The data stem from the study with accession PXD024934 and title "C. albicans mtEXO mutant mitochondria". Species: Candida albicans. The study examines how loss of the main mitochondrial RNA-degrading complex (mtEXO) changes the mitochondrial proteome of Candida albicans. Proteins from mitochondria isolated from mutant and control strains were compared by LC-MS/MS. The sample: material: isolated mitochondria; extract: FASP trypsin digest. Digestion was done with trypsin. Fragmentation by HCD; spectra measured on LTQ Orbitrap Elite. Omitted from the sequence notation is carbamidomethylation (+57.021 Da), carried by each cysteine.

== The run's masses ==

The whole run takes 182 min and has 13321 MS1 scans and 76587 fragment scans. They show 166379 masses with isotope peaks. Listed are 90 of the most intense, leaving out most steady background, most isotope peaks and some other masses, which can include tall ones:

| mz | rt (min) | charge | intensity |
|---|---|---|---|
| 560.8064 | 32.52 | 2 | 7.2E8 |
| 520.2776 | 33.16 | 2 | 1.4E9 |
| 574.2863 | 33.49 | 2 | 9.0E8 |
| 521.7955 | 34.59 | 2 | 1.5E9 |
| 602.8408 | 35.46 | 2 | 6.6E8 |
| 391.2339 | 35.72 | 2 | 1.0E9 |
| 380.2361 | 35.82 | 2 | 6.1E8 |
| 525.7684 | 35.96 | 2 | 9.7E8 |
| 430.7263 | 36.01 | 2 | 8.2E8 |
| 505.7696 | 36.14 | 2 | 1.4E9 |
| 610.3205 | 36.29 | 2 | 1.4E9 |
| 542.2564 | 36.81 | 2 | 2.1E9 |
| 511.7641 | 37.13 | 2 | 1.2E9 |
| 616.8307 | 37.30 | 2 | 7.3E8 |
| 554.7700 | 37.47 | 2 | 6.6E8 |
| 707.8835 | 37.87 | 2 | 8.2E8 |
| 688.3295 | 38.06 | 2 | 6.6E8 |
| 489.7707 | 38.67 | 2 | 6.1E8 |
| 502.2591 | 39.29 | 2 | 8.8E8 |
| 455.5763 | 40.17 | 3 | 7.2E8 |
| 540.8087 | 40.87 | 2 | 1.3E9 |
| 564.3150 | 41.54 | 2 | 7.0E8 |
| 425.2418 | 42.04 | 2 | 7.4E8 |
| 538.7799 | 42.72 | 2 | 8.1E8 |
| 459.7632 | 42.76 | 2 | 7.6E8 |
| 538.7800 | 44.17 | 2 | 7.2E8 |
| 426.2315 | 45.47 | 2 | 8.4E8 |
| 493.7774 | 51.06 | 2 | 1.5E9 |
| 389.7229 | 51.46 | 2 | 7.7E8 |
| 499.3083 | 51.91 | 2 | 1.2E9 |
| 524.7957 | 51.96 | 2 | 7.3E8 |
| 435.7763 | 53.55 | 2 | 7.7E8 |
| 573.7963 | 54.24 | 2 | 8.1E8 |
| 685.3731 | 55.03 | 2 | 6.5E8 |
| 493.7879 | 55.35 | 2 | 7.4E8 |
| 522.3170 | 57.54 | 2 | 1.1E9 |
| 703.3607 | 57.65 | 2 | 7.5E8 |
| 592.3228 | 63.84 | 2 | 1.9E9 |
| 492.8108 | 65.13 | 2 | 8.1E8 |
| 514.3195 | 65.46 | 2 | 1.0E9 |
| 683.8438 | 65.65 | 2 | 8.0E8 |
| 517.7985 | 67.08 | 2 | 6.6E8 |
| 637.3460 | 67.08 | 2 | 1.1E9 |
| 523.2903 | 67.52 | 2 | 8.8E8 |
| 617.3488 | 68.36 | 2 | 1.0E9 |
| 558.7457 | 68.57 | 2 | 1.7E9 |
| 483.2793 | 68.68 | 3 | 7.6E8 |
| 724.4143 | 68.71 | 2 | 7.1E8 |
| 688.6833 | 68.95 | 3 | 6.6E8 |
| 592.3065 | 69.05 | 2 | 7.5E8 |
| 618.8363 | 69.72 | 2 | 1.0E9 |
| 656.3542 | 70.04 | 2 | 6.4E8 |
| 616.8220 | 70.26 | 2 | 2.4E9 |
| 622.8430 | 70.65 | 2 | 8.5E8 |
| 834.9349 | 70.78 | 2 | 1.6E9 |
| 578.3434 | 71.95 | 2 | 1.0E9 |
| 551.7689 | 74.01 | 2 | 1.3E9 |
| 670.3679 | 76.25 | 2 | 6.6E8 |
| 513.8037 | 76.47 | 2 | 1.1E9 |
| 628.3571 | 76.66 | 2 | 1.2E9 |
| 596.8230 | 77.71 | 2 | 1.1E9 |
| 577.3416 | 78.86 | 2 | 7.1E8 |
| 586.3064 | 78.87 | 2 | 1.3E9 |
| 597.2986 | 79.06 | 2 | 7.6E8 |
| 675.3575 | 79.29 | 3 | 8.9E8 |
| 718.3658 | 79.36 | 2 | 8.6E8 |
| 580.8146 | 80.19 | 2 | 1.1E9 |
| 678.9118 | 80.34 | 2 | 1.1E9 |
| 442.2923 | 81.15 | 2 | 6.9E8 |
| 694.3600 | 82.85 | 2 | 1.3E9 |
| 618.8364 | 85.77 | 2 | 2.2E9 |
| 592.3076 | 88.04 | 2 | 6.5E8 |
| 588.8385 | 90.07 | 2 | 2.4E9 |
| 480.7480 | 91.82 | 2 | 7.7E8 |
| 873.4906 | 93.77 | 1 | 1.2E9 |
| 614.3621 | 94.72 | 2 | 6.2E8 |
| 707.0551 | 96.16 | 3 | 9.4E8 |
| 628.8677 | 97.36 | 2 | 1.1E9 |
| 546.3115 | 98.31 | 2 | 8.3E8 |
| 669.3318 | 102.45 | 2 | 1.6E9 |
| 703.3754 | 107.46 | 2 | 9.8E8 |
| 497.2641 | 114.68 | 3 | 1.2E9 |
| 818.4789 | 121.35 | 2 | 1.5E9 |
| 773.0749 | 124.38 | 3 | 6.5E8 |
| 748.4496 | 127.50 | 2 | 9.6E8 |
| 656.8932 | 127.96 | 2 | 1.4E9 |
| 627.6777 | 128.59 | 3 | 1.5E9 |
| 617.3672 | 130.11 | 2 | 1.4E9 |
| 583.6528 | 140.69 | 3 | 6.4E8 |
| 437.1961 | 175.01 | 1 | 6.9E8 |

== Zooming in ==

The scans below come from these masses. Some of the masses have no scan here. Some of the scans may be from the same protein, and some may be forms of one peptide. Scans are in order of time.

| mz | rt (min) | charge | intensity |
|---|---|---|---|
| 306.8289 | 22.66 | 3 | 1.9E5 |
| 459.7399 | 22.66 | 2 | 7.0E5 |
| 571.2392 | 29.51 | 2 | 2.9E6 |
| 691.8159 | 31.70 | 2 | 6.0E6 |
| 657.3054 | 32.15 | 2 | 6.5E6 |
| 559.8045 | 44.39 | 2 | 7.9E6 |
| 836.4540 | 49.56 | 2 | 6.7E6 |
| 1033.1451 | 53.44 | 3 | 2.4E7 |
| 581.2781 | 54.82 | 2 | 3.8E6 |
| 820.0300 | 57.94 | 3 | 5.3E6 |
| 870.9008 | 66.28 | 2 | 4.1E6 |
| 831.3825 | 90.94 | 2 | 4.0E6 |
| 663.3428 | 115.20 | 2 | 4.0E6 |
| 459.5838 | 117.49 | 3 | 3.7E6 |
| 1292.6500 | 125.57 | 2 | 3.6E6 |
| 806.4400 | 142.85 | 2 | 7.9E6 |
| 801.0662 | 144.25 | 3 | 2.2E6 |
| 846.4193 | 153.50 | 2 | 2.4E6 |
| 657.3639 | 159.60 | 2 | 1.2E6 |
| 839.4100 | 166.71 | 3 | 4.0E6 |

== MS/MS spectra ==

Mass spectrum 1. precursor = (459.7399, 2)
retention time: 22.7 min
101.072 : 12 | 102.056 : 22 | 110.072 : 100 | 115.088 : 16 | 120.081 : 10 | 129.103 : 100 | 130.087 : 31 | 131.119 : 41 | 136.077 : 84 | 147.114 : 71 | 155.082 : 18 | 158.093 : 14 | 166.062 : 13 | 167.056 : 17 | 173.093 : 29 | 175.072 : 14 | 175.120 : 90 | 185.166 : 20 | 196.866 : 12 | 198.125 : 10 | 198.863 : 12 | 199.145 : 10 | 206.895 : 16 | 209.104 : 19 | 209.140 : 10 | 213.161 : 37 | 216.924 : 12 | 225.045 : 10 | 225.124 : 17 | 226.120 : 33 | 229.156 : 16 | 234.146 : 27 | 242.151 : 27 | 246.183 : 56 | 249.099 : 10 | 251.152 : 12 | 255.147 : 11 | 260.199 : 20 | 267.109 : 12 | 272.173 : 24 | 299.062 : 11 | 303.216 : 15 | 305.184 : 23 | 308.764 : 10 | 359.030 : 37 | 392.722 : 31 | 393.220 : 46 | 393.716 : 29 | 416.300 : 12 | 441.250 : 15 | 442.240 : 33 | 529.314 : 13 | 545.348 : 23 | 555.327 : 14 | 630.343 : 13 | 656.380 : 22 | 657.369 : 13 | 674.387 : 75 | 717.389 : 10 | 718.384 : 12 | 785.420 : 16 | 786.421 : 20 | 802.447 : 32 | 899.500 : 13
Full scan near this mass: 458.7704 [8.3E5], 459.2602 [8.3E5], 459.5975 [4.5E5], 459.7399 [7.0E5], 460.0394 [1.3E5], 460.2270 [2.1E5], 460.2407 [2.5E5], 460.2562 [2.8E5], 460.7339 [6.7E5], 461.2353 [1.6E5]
Ranked matches:
* EAYIHASK (confidence 99%)
Ions assigned: [(102.056, "a1"), (110.072, "immonium H"), (129.103, "y1-H2O"), (130.087, "y1-NH3"), (136.077, "immonium Y"), (147.114, "y1"), (173.093, "a2"), (234.146, "y2"), (305.184, "y3"), (442.240, "y4"), (555.327, "y5"), (718.384, "y6")]

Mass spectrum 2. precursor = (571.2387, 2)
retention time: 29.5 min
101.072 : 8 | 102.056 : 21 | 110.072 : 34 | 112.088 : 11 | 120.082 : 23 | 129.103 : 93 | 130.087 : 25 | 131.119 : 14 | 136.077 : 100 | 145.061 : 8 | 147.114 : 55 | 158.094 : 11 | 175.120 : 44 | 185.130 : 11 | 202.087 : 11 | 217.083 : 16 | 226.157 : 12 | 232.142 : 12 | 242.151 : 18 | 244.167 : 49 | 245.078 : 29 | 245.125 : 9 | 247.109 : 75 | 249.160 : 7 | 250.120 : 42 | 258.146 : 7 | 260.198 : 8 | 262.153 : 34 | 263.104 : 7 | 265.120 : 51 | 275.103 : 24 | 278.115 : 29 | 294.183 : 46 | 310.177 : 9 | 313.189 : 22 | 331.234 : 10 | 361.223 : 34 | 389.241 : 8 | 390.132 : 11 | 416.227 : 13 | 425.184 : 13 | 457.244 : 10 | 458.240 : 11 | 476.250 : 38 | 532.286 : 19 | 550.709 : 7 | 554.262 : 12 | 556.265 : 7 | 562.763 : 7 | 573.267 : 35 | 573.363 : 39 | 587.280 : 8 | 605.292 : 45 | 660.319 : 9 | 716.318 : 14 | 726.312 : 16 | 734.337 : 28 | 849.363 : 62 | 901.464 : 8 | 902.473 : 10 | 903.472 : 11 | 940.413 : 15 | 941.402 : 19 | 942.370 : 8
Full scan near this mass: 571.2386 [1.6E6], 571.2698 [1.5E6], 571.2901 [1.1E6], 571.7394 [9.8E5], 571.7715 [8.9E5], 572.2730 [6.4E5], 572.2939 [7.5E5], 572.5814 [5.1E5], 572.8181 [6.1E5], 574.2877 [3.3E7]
Ranked matches:
* EYDEEDVSR (confidence 99%)
Ions assigned: [(102.056, "a1"), (112.088, "immonium R-NH3"), (136.077, "immonium Y"), (158.094, "y1-NH3"), (175.120, "y1"), (245.125, "y2-NH3"), (262.153, "y2"), (265.120, "a2"), (275.103, "b2-H2O"), (361.223, "y3"), (390.132, "b3-H2O"), (425.184, "y7 2+"), (458.240, "y4-H2O"), (476.250, "y4"), (587.280, "y5-H2O"), (605.292, "y5"), (734.337, "y6"), (849.363, "y7")]

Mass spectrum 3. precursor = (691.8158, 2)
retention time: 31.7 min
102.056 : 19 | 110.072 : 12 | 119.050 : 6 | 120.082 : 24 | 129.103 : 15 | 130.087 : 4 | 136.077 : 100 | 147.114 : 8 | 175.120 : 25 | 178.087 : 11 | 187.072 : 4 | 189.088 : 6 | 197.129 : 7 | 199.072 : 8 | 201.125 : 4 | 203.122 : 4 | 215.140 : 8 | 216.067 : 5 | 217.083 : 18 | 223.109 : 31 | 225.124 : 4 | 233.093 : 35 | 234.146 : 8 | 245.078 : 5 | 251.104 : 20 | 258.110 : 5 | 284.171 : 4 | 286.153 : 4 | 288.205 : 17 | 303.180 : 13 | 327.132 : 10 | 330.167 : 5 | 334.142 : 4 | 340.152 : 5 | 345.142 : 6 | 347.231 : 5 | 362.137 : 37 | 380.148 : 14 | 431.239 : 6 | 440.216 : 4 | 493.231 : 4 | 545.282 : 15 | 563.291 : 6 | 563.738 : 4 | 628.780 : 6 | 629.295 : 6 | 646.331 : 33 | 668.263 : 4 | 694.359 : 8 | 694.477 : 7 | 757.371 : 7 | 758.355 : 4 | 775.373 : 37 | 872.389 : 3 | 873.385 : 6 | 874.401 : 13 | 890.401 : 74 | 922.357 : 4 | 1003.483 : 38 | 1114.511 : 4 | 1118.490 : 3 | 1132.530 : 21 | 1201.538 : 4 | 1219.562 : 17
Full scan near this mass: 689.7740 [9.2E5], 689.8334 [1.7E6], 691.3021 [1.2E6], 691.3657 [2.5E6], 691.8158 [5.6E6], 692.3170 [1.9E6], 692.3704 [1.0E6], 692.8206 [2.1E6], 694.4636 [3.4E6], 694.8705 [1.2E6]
Ranked matches:
* YSELDETNQQR (confidence 99%)
Ions assigned: [(102.056, "immonium E"), (136.077, "immonium Y"), (175.120, "y1"), (189.088, "internal SE-CO"), (199.072, "internal SE-H2O"), (217.083, "internal SE"), (223.109, "a2"), (233.093, "b2-H2O"), (245.078, "internal DE"), (251.104, "b2"), (286.153, "y2-NH3"), (303.180, "y2"), (327.132, "internal ETN-H2O"), (330.167, "internal SEL"), (345.142, "internal ETN"), (362.137, "b3-H2O"), (380.148, "b3"), (431.239, "y3"), (493.231, "b4"), (545.282, "y4"), (646.331, "y5"), (758.355, "y6-NH3"), (775.373, "y6"), (872.389, "y7-H2O"), (890.401, "y7"), (1003.483, "y8"), (1114.511, "y9-H2O"), (1132.530, "y9"), (1219.562, "y10")]

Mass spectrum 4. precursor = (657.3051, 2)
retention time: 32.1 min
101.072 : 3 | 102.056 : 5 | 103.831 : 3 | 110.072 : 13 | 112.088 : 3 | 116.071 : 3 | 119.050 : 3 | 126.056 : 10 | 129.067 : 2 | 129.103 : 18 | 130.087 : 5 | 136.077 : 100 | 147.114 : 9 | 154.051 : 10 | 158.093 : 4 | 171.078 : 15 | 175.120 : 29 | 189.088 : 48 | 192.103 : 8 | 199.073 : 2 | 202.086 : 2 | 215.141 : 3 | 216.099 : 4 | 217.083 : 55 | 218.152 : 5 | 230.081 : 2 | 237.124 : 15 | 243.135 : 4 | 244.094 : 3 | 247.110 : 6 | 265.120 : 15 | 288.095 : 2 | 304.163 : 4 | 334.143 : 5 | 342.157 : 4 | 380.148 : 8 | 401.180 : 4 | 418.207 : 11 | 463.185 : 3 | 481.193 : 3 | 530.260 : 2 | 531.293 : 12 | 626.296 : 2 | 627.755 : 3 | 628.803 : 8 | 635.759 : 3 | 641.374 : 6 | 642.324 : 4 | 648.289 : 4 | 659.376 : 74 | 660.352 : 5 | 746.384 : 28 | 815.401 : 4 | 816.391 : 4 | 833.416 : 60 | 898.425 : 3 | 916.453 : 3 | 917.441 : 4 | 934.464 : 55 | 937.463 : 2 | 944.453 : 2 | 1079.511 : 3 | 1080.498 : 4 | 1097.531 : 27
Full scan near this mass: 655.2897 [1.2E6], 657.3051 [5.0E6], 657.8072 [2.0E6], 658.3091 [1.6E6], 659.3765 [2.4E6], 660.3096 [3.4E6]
Ranked matches:
* SEYTSSQLNER (confidence 99%)
Ions assigned: [(101.072, "immonium Q"), (102.056, "immonium E"), (112.088, "immonium R-NH3"), (136.077, "immonium Y"), (158.093, "y1-NH3"), (175.120, "y1"), (189.088, "a2"), (199.073, "b2-H2O"), (216.099, "internal SQ"), (217.083, "b2"), (237.124, "internal YT-CO"), (244.094, "internal NE"), (247.110, "internal YT-H2O"), (265.120, "internal YT"), (304.163, "y2"), (380.148, "b3"), (401.180, "y3-NH3"), (418.207, "y3"), (463.185, "b4-H2O"), (481.193, "b4"), (531.293, "y4"), (642.324, "y5-NH3"), (746.384, "y6"), (815.401, "y7-H2O"), (816.391, "y7-NH3"), (833.416, "y7"), (916.453, "y8-H2O"), (917.441, "y8-NH3"), (934.464, "y8"), (1079.511, "y9-H2O"), (1080.498, "y9-NH3"), (1097.531, "y9")]

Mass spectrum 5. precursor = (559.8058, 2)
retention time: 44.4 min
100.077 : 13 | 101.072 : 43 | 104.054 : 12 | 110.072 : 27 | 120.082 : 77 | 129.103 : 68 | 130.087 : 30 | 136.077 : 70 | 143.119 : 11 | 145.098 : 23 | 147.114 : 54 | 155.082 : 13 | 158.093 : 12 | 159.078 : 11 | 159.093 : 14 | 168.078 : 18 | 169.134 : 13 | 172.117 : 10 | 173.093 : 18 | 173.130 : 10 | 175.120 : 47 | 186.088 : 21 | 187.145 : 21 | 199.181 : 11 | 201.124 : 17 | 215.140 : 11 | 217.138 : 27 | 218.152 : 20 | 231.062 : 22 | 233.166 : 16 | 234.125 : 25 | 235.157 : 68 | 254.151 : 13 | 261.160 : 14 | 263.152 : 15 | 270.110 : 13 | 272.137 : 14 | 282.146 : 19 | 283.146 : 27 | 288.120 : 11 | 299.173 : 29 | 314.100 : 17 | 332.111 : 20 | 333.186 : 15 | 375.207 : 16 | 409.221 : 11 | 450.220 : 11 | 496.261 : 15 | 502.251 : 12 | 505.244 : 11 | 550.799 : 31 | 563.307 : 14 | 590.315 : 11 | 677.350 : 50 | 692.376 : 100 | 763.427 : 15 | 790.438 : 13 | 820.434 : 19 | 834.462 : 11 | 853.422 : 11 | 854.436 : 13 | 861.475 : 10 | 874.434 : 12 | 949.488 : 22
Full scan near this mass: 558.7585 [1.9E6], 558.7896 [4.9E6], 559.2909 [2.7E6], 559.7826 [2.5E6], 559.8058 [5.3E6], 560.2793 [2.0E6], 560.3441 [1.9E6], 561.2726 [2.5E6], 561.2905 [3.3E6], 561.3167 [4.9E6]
Ranked matches:
* QGLQPVYGTR (confidence 99%)
Ions assigned: [(101.072, "a1"), (136.077, "immonium Y"), (158.093, "a2"), (168.078, "b2-H2O"), (175.120, "y1"), (186.088, "b2"), (282.146, "b3-NH3"), (299.173, "b3"), (333.186, "y3"), (409.221, "b4-H2O"), (550.799, "precursor-H2O 2+"), (692.376, "y6"), (820.434, "y7")]

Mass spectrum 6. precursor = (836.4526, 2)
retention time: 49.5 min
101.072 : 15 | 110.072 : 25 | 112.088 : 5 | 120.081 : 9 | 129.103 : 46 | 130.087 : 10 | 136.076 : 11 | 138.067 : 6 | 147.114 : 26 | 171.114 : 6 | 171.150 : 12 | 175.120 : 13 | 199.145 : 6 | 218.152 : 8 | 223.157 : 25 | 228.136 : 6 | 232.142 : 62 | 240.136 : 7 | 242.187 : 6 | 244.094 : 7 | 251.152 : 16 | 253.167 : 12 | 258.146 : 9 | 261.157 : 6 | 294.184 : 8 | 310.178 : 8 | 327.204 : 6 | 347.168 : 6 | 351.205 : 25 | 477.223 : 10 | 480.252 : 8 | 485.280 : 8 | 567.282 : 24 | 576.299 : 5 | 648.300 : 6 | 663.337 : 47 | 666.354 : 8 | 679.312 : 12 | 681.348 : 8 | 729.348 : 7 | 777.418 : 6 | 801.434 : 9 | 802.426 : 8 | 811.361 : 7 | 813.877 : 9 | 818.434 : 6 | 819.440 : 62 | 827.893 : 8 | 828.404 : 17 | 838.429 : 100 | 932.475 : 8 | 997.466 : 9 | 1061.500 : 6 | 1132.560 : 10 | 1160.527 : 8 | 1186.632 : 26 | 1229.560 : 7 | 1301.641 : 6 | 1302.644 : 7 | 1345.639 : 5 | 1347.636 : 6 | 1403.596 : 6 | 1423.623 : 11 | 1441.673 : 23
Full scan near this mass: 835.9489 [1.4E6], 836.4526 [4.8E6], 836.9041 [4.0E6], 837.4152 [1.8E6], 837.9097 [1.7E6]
Ranked matches:
* IKQDLSHVEFIEGR with an M+1 precursor (confidence 35%)
* IKQDPSISEVYVHR with an M+1 precursor (confidence 20%)
* EGLVDELNRIEKEK (confidence 10%)
Ions assigned for the leading candidate: [(101.072, "immonium Q"), (110.072, "immonium H"), (112.088, "immonium R-NH3"), (120.081, "immonium F"), (175.120, "y1"), (232.142, "y2"), (242.187, "b2"), (485.280, "b4"), (1186.632, "y10"), (1301.641, "y11"), (1302.644, "y11 isotope")]

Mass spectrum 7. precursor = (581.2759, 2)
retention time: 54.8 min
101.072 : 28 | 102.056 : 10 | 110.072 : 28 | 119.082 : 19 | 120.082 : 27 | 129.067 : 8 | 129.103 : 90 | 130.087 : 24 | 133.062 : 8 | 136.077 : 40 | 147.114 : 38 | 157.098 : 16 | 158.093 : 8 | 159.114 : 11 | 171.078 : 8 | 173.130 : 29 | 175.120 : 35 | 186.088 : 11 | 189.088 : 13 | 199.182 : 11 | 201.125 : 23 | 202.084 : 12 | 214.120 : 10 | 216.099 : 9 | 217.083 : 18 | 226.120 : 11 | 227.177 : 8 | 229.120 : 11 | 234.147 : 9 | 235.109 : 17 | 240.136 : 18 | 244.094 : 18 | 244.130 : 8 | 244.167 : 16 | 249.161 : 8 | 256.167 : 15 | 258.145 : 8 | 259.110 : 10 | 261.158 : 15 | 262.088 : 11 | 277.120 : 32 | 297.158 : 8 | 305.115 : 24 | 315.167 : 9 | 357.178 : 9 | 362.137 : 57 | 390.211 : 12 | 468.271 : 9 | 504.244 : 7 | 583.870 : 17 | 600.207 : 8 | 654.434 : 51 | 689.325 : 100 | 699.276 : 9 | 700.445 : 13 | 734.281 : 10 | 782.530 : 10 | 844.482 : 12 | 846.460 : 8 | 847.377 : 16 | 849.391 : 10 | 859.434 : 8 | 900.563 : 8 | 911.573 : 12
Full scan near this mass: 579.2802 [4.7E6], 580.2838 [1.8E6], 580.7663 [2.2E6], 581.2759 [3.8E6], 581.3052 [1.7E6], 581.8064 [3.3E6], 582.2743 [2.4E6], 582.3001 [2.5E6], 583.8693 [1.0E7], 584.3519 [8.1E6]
Ranked matches:
* NSIIDDAEER (confidence 90%)
Ions assigned: [(102.056, "immonium E"), (158.093, "y1-NH3"), (175.120, "y1"), (202.084, "b2"), (297.158, "b3-H2O"), (315.167, "b3"), (504.244, "y4"), (847.377, "y7")]

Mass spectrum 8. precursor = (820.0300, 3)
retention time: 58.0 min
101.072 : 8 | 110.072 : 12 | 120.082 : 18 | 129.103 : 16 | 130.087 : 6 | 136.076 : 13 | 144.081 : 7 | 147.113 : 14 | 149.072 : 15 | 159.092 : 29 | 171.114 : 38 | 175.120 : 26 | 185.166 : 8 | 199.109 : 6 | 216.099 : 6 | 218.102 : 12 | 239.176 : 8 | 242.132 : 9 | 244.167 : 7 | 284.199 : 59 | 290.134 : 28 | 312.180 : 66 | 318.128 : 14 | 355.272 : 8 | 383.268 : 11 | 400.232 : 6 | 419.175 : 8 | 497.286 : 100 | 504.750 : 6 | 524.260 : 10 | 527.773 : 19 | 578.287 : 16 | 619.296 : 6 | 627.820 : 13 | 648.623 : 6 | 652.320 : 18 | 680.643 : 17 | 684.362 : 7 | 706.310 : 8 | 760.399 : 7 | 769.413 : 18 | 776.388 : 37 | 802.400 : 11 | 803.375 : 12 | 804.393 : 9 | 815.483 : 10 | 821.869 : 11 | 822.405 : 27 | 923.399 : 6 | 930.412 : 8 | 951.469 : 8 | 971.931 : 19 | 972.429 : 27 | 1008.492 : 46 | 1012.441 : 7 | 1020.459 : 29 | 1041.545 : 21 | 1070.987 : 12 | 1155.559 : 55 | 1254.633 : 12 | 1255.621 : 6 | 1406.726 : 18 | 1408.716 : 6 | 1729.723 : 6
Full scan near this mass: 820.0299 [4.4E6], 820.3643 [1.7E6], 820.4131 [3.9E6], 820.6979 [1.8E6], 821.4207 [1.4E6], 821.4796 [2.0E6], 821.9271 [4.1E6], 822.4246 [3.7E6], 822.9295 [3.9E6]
Ranked matches:
* WMTPPSYGQSQHQYDQPDHR (confidence 90%)
Ions assigned: [(101.072, "immonium Q"), (110.072, "immonium H"), (136.076, "immonium Y"), (159.092, "immonium W"), (175.120, "y1"), (290.134, "a2"), (312.180, "y2"), (318.128, "b2"), (419.175, "b3"), (524.260, "y4"), (652.320, "y5"), (680.643, "y17 3+"), (923.399, "y15 2+"), (930.412, "y7"), (971.931, "y16 2+"), (972.429, "y16 2+ isotope"), (1020.459, "y17 2+"), (1070.987, "y18 2+")]

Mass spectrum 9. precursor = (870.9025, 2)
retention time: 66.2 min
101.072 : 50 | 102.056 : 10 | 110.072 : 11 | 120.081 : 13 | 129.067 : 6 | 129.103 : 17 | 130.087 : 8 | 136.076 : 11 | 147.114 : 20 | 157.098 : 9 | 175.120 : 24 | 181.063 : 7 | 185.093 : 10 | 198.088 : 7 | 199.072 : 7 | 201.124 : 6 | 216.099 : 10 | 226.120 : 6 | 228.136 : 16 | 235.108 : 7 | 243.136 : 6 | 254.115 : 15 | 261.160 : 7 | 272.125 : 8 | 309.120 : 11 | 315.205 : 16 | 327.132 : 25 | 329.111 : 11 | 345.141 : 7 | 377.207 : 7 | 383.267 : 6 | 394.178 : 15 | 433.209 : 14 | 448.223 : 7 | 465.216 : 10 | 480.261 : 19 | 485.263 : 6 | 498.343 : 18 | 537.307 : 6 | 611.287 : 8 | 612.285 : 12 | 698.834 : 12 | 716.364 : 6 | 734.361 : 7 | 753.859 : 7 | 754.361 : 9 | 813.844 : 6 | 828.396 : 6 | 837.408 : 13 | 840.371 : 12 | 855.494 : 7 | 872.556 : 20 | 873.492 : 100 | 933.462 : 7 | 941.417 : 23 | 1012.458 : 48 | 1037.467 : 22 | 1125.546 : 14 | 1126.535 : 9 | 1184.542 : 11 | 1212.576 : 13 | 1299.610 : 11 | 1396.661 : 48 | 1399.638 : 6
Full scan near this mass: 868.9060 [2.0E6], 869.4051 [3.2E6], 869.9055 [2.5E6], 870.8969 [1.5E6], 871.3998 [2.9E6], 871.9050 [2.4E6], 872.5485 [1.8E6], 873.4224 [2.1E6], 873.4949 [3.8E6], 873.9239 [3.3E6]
Ranked matches:
* ESQPSSIATNMDYAAR (confidence 99%)
Ions assigned: [(101.072, "immonium Q"), (102.056, "a1"), (136.076, "immonium Y"), (175.120, "y1"), (199.072, "b2-H2O"), (254.115, "internal PSS-H2O"), (272.125, "internal PSS"), (327.132, "b3-H2O"), (345.141, "b3"), (480.261, "y4"), (698.834, "y13 2+"), (753.859, "y14-H2O 2+"), (754.361, "y14-H2O 2+ isotope"), (840.371, "y7"), (941.417, "y8"), (1012.458, "y9"), (1125.546, "y10"), (1212.576, "y11"), (1299.610, "y12"), (1396.661, "y13")]

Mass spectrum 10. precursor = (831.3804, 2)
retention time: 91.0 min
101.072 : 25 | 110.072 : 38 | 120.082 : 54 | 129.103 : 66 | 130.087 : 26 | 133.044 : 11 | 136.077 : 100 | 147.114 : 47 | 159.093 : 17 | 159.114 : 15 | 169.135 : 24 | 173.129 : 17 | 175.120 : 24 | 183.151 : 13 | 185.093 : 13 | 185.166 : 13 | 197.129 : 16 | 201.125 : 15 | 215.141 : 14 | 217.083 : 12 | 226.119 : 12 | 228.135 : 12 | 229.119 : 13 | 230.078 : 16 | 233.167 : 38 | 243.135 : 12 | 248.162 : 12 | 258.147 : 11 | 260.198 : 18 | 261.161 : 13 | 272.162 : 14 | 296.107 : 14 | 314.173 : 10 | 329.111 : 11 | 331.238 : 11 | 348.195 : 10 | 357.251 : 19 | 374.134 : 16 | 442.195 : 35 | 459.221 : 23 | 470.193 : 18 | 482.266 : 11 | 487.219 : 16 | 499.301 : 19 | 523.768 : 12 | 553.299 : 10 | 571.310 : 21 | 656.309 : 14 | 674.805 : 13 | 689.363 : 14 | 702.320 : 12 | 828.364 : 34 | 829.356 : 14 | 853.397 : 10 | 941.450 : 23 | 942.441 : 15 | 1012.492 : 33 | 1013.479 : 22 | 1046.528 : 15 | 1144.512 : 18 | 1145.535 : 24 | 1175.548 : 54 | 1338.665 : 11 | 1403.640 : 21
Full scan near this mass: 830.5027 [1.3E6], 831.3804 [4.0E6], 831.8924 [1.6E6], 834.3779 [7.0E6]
Ranked matches:
* GSDNIYALGDCTFTK (confidence 99%)
Ions assigned: [(120.082, "immonium F"), (129.103, "y1-H2O"), (130.087, "y1-NH3"), (133.044, "immonium C(cam)"), (136.077, "immonium Y"), (147.114, "y1"), (248.162, "y2"), (348.195, "internal IYA"), (374.134, "b4"), (459.221, "a5"), (470.193, "b5-NH3"), (487.219, "b5"), (656.309, "y5"), (828.364, "y7"), (941.450, "y8"), (1012.492, "y9"), (1175.548, "y10")]

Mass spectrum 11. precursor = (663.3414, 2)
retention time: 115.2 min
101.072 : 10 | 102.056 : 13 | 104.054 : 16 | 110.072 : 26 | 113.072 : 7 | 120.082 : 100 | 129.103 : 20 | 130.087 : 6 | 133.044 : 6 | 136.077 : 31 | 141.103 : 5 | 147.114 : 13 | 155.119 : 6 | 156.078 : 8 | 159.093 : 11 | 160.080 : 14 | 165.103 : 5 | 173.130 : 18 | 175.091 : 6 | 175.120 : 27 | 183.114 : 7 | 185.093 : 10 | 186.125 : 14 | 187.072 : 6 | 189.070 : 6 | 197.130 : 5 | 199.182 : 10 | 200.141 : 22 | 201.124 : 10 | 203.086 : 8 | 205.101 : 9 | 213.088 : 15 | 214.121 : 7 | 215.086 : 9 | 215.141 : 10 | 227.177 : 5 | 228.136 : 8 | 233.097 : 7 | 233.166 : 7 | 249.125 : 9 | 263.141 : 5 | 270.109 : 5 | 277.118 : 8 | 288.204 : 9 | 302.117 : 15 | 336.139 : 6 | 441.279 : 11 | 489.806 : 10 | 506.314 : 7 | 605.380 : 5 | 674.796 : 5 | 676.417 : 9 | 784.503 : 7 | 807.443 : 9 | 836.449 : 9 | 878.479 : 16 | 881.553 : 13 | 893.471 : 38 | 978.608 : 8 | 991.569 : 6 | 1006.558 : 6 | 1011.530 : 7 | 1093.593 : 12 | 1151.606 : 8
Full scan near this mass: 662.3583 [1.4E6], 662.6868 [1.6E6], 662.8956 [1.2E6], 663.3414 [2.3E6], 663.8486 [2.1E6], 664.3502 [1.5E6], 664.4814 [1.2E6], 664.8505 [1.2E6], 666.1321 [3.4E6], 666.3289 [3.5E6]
Ranked matches:
* MTSIGCAVAFLR (confidence 99%)
Ions assigned: [(104.054, "immonium M"), (120.082, "immonium F"), (133.044, "immonium C(cam)"), (175.120, "y1"), (205.101, "a2"), (215.086, "b2-H2O"), (233.097, "b2"), (288.204, "y2"), (302.117, "b3-H2O"), (506.314, "y4"), (605.380, "y5"), (676.417, "y6"), (836.449, "y7"), (893.471, "y8"), (1006.558, "y9"), (1093.593, "y10")]

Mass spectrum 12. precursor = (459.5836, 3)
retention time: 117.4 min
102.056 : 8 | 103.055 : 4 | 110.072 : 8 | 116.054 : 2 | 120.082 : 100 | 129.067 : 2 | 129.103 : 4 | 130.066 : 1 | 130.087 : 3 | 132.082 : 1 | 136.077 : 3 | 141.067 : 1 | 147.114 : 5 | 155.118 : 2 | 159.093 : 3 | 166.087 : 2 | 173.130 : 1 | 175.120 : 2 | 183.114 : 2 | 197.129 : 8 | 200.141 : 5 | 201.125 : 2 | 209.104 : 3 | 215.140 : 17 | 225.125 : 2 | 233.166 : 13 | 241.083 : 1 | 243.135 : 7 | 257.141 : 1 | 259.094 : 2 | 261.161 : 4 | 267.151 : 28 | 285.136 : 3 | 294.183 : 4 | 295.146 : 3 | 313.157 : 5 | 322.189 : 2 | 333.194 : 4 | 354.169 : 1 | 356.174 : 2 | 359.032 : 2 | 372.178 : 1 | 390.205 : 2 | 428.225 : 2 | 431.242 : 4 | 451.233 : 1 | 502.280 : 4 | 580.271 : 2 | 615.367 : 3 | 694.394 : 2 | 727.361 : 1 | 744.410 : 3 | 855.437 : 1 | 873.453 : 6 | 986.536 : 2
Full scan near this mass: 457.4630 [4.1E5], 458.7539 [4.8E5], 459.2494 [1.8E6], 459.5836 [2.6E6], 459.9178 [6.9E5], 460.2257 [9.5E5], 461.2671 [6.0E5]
Ranked matches:
* FLEIEELAHFK with an M+1 precursor (confidence 99%)
Ions assigned: [(102.056, "immonium E"), (110.072, "immonium H"), (120.082, "immonium F"), (129.103, "y1-H2O"), (130.087, "y1-NH3"), (147.114, "y1"), (209.104, "internal AH"), (215.140, "internal LE-CO"), (225.125, "internal LE-H2O"), (233.166, "a2"), (241.083, "internal EE-H2O"), (243.135, "internal LE"), (257.141, "internal HF-CO"), (259.094, "internal EE"), (261.161, "b2"), (285.136, "internal HF"), (294.183, "y2"), (322.189, "internal LAH"), (354.169, "internal EIE-H2O"), (356.174, "internal AHF"), (372.178, "internal EIE"), (390.205, "b3"), (428.225, "y7-H2O 2+"), (431.242, "y3"), (451.233, "internal ELAH"), (502.280, "y4"), (615.367, "y5"), (744.410, "y6"), (855.437, "y7-H2O"), (873.453, "y7"), (986.536, "y8")]

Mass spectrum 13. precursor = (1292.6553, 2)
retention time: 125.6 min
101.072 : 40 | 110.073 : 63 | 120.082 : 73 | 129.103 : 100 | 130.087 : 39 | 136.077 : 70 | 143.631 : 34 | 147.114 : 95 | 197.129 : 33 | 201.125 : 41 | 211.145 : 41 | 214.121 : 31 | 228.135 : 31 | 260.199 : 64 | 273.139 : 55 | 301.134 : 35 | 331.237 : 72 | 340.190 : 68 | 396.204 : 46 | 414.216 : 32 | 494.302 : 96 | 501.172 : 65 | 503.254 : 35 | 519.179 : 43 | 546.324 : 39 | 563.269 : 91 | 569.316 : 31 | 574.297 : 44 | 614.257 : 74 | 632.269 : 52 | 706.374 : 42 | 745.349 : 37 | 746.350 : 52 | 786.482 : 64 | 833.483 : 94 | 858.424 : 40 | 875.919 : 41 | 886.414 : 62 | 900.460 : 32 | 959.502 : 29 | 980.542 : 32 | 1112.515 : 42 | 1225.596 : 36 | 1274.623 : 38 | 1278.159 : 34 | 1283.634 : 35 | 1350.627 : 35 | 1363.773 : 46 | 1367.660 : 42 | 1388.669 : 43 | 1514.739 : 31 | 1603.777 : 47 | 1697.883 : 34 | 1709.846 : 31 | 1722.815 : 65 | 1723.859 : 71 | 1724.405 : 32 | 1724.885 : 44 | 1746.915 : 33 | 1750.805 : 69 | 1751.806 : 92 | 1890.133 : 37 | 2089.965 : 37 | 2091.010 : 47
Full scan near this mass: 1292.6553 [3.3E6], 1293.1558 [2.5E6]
Ranked matches:
* TMSSRPPEPEIYSQFPLEYALK with an M+1 precursor (confidence 99%)
Ions assigned: [(101.072, "immonium Q"), (120.082, "immonium F"), (129.103, "y1-H2O"), (130.087, "y1-NH3"), (136.077, "immonium Y"), (147.114, "y1"), (260.199, "y2"), (331.237, "y3"), (340.190, "internal PEI"), (494.302, "y4"), (503.254, "internal PEIY"), (563.269, "b5"), (833.483, "y7"), (858.424, "a8"), (875.919, "b15 2+"), (886.414, "b8"), (980.542, "y8"), (1112.515, "b10"), (1225.596, "b11"), (1283.634, "precursor-NH3 2+"), (1388.669, "b12"), (1697.883, "y14"), (1750.805, "b15"), (1751.806, "b15 isotope")]

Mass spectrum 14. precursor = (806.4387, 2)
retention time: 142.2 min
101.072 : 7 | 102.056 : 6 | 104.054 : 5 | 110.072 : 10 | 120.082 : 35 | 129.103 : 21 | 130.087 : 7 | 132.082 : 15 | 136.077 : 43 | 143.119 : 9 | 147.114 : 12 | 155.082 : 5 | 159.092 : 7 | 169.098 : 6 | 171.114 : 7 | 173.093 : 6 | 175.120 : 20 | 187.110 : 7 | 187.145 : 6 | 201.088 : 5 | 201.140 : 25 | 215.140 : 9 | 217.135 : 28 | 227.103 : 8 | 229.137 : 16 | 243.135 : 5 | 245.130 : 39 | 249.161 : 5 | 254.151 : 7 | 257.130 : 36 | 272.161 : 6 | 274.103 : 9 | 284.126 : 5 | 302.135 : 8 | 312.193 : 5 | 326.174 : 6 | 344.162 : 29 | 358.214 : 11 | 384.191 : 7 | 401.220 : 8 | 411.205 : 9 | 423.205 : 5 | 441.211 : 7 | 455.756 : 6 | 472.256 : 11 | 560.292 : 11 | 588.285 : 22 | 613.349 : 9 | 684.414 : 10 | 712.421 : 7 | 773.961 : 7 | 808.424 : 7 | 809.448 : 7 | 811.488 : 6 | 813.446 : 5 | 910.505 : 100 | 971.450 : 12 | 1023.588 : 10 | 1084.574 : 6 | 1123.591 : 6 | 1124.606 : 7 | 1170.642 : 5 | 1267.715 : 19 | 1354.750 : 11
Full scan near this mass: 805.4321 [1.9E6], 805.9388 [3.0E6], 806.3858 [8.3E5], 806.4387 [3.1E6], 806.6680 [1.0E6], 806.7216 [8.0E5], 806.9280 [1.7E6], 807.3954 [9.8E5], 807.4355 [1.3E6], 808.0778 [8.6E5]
Ranked matches:
* VSDALSNLFELTTAK with an M+3 precursor (confidence 70%)
Ions assigned: [(102.056, "immonium E"), (120.082, "immonium F"), (129.103, "y1-H2O"), (130.087, "y1-NH3"), (147.114, "y1"), (169.098, "b2-H2O"), (187.110, "b2"), (284.126, "b3-H2O"), (302.135, "b3"), (809.448, "y7"), (1123.591, "y10")]

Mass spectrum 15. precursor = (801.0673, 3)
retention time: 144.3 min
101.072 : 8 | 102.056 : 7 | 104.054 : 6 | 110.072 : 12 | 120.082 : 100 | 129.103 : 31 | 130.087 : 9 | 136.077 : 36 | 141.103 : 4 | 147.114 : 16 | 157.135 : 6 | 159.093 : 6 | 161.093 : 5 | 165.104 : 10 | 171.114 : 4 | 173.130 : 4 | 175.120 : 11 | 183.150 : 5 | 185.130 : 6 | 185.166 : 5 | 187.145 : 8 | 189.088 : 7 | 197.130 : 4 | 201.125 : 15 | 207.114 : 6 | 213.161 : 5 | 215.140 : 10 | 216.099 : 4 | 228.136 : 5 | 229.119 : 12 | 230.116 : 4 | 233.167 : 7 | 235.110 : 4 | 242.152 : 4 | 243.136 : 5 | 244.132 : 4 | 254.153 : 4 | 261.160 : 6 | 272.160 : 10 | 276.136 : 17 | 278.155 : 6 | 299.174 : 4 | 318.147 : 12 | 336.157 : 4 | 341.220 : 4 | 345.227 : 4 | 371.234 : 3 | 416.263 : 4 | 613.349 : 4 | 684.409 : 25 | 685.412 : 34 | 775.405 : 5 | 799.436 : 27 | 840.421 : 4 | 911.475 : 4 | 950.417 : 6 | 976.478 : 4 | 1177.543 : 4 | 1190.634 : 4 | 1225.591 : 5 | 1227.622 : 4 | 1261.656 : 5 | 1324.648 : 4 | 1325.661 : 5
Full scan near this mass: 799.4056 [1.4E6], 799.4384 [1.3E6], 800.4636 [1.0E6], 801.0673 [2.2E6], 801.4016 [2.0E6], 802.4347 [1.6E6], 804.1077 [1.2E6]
Ranked matches:
* TSFISALVQFQNLHNYEEMK with an M+2 precursor (confidence 80%)
Ions assigned: [(101.072, "immonium Q"), (102.056, "immonium E"), (104.054, "immonium M"), (110.072, "immonium H"), (120.082, "immonium F"), (129.103, "y1-H2O"), (130.087, "y1-NH3"), (136.077, "immonium Y"), (147.114, "y1"), (161.093, "a2"), (189.088, "b2"), (254.153, "internal ISA-H2O"), (272.160, "internal ISA"), (278.155, "y2"), (318.147, "b3-H2O"), (336.157, "b3"), (341.220, "internal LVQ"), (371.234, "internal SALV"), (950.417, "y7"), (1177.543, "y9")]

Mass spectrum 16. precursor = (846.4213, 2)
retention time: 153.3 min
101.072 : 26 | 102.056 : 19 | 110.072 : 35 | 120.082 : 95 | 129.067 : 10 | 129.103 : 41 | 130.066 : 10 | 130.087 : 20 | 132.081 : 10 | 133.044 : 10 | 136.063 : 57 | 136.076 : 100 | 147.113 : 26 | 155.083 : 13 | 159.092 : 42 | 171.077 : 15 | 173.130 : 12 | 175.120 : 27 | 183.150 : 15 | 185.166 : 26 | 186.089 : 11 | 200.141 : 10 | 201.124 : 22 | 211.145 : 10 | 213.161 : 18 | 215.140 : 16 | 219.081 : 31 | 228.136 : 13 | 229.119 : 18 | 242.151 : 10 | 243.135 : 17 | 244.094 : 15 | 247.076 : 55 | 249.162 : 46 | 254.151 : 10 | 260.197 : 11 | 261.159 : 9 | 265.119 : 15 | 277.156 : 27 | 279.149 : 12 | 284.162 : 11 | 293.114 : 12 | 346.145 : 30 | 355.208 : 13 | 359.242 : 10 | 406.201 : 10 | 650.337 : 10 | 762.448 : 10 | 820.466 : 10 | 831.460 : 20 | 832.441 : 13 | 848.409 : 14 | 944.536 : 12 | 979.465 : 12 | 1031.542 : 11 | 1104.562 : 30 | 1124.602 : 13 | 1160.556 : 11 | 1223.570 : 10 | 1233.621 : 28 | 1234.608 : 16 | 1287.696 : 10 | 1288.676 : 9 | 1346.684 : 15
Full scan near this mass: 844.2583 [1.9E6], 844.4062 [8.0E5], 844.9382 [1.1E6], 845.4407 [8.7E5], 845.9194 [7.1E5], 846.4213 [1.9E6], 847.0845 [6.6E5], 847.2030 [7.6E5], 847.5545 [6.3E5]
Ranked matches:
* DMVLECINNMILAR (confidence 99%)
Ions assigned: [(102.056, "immonium E"), (133.044, "immonium C(cam)"), (175.120, "y1"), (219.081, "a2"), (247.076, "b2"), (346.145, "b3"), (359.242, "y3"), (831.460, "y7"), (944.536, "y8"), (1104.562, "y9"), (1233.621, "y10"), (1346.684, "y11")]

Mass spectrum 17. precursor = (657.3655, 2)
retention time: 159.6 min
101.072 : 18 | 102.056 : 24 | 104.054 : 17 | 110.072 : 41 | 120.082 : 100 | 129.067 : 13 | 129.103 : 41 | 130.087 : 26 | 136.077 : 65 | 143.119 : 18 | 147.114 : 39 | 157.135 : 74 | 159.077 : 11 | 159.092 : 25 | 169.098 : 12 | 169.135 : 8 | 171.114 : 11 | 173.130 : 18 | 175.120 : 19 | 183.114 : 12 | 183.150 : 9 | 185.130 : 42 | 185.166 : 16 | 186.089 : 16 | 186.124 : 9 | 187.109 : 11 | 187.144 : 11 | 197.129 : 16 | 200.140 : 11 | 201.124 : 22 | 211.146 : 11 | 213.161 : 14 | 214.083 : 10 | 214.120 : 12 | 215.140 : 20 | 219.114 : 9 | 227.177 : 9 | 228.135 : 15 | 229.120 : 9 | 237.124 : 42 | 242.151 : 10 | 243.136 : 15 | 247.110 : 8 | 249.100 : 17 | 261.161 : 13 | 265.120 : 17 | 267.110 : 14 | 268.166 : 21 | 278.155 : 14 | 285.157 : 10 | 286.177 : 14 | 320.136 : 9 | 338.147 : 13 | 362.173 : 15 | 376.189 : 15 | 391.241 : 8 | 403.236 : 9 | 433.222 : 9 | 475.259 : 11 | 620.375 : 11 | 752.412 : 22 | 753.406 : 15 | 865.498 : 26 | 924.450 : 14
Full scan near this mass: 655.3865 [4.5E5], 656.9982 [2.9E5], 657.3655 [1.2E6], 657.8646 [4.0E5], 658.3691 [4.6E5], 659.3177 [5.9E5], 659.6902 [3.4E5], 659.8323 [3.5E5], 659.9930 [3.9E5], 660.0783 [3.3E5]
Ranked matches:
* ALTYLFDVLMK (confidence 99%)
Ions assigned: [(104.054, "immonium M"), (120.082, "immonium F"), (129.103, "y1-H2O"), (130.087, "y1-NH3"), (136.077, "immonium Y"), (147.114, "y1"), (157.135, "a2"), (185.130, "b2"), (268.166, "b3-H2O"), (278.155, "y2"), (286.177, "b3"), (362.173, "internal FDV"), (376.189, "internal LFD"), (391.241, "y3"), (475.259, "internal LFDV"), (752.412, "y6"), (865.498, "y7")]

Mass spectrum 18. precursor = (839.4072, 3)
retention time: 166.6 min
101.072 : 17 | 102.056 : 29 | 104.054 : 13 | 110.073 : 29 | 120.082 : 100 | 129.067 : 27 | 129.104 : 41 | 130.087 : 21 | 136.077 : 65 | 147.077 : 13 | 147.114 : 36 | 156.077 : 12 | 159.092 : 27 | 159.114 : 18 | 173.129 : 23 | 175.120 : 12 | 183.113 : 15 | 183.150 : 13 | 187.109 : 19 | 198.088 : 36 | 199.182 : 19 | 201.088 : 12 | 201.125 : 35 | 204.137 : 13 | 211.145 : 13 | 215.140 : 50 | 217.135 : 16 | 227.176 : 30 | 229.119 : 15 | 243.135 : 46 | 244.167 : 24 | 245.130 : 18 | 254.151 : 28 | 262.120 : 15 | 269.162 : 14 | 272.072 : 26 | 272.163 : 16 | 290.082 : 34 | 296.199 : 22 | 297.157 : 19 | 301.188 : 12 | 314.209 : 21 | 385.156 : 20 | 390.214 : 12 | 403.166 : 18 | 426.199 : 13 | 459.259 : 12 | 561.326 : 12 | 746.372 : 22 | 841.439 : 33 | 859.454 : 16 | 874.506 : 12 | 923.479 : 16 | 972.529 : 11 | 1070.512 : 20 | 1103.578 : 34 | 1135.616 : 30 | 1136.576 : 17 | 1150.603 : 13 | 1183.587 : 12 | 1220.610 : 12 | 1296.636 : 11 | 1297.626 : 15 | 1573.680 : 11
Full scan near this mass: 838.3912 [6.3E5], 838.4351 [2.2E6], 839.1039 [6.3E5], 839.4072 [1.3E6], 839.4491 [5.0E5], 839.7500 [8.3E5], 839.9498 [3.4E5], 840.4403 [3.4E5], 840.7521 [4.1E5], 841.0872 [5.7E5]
Ranked matches:
* ECLISLLIDNAQNFNNEHWGK with an M+1 precursor (confidence 60%)
Ions assigned: [(101.072, "immonium Q"), (102.056, "a1"), (110.073, "immonium H"), (120.082, "immonium F"), (129.104, "y1-H2O"), (130.087, "y1-NH3"), (147.114, "y1"), (159.092, "immonium W"), (187.109, "y2-NH3"), (204.137, "y2"), (272.072, "b2-H2O"), (290.082, "b2"), (296.199, "internal LIS-H2O"), (314.209, "internal LIS"), (385.156, "b3-H2O"), (390.214, "y3"), (403.166, "b3"), (1573.680, "y13")]

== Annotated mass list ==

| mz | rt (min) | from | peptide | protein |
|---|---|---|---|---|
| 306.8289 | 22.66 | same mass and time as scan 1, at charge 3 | EAYIHASK | SEC7 |
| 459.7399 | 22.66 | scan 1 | EAYIHASK | SEC7 |
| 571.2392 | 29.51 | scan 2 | EYDEEDVSR | SEC7 |
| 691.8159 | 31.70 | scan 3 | YSELDETNQQR | SEC7 |
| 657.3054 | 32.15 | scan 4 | SEYTSSQLNER | NAD(P)-binding protein (Q59TB0) |
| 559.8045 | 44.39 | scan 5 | QGLQPVYGTR | Rcr2p (A0A1D8PID0) |
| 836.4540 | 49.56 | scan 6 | IKQDLSHVEFIEGR with an M+1 precursor (only a guess) | - |
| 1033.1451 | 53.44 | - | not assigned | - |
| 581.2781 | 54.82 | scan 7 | NSIIDDAEER | SEC7 |
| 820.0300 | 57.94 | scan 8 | WMTPPSYGQSQHQYDQPDHR | Rcr2p (A0A1D8PID0) |
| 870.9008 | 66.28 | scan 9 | ESQPSSIATNMDYAAR | NAD(P)-binding protein (Q59TB0) |
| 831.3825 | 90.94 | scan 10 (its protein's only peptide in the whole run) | GSDNIYALGDCTFTK | YMX6 (rests on one peptide) |
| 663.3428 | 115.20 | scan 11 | MTSIGCAVAFLR | SEC7 |
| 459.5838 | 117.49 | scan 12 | FLEIEELAHFK with an M+1 precursor | SEC7 |
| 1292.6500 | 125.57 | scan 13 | TMSSRPPEPEIYSQFPLEYALK with an M+1 precursor | SEC7 |
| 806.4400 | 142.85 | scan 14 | VSDALSNLFELTTAK with an M+3 precursor (uncertain) | SEC7, if the peptide is right |
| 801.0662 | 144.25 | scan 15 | TSFISALVQFQNLHNYEEMK with an M+2 precursor (uncertain) | SEC7, if the peptide is right |
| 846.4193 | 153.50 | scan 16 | DMVLECINNMILAR | SEC7 |
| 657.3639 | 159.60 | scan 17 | ALTYLFDVLMK | SEC7 |
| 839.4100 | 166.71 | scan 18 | ECLISLLIDNAQNFNNEHWGK with an M+1 precursor (uncertain) | SEC7, if the peptide is right |

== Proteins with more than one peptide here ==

- Scans 1, 2, 3, 7, 11, 12, 13, 16 and 17: 9 peptides of Arf family guanine nucleotide exchange factor (SEC7, Q5ANF9). These scans cover residues 614-647, 935-942, 998-1006, 1261-1271, 1294-1307, 1444-1454, 1618-1627 and 1756-1766 of its 1839 residues. Scans 14, 15 and 18 may belong here too.
- Scans 4 and 9: 2 peptides of NAD(P)-binding protein (CAALFM_C204330CA, Q59TB0). These scans cover residues 71-81 and 302-317 of its 336 residues.
- Scans 5 and 8: 2 peptides of Rcr2p (CAALFM_C208830WA, A0A1D8PID0). These scans cover residues 65-94 of its 298 residues.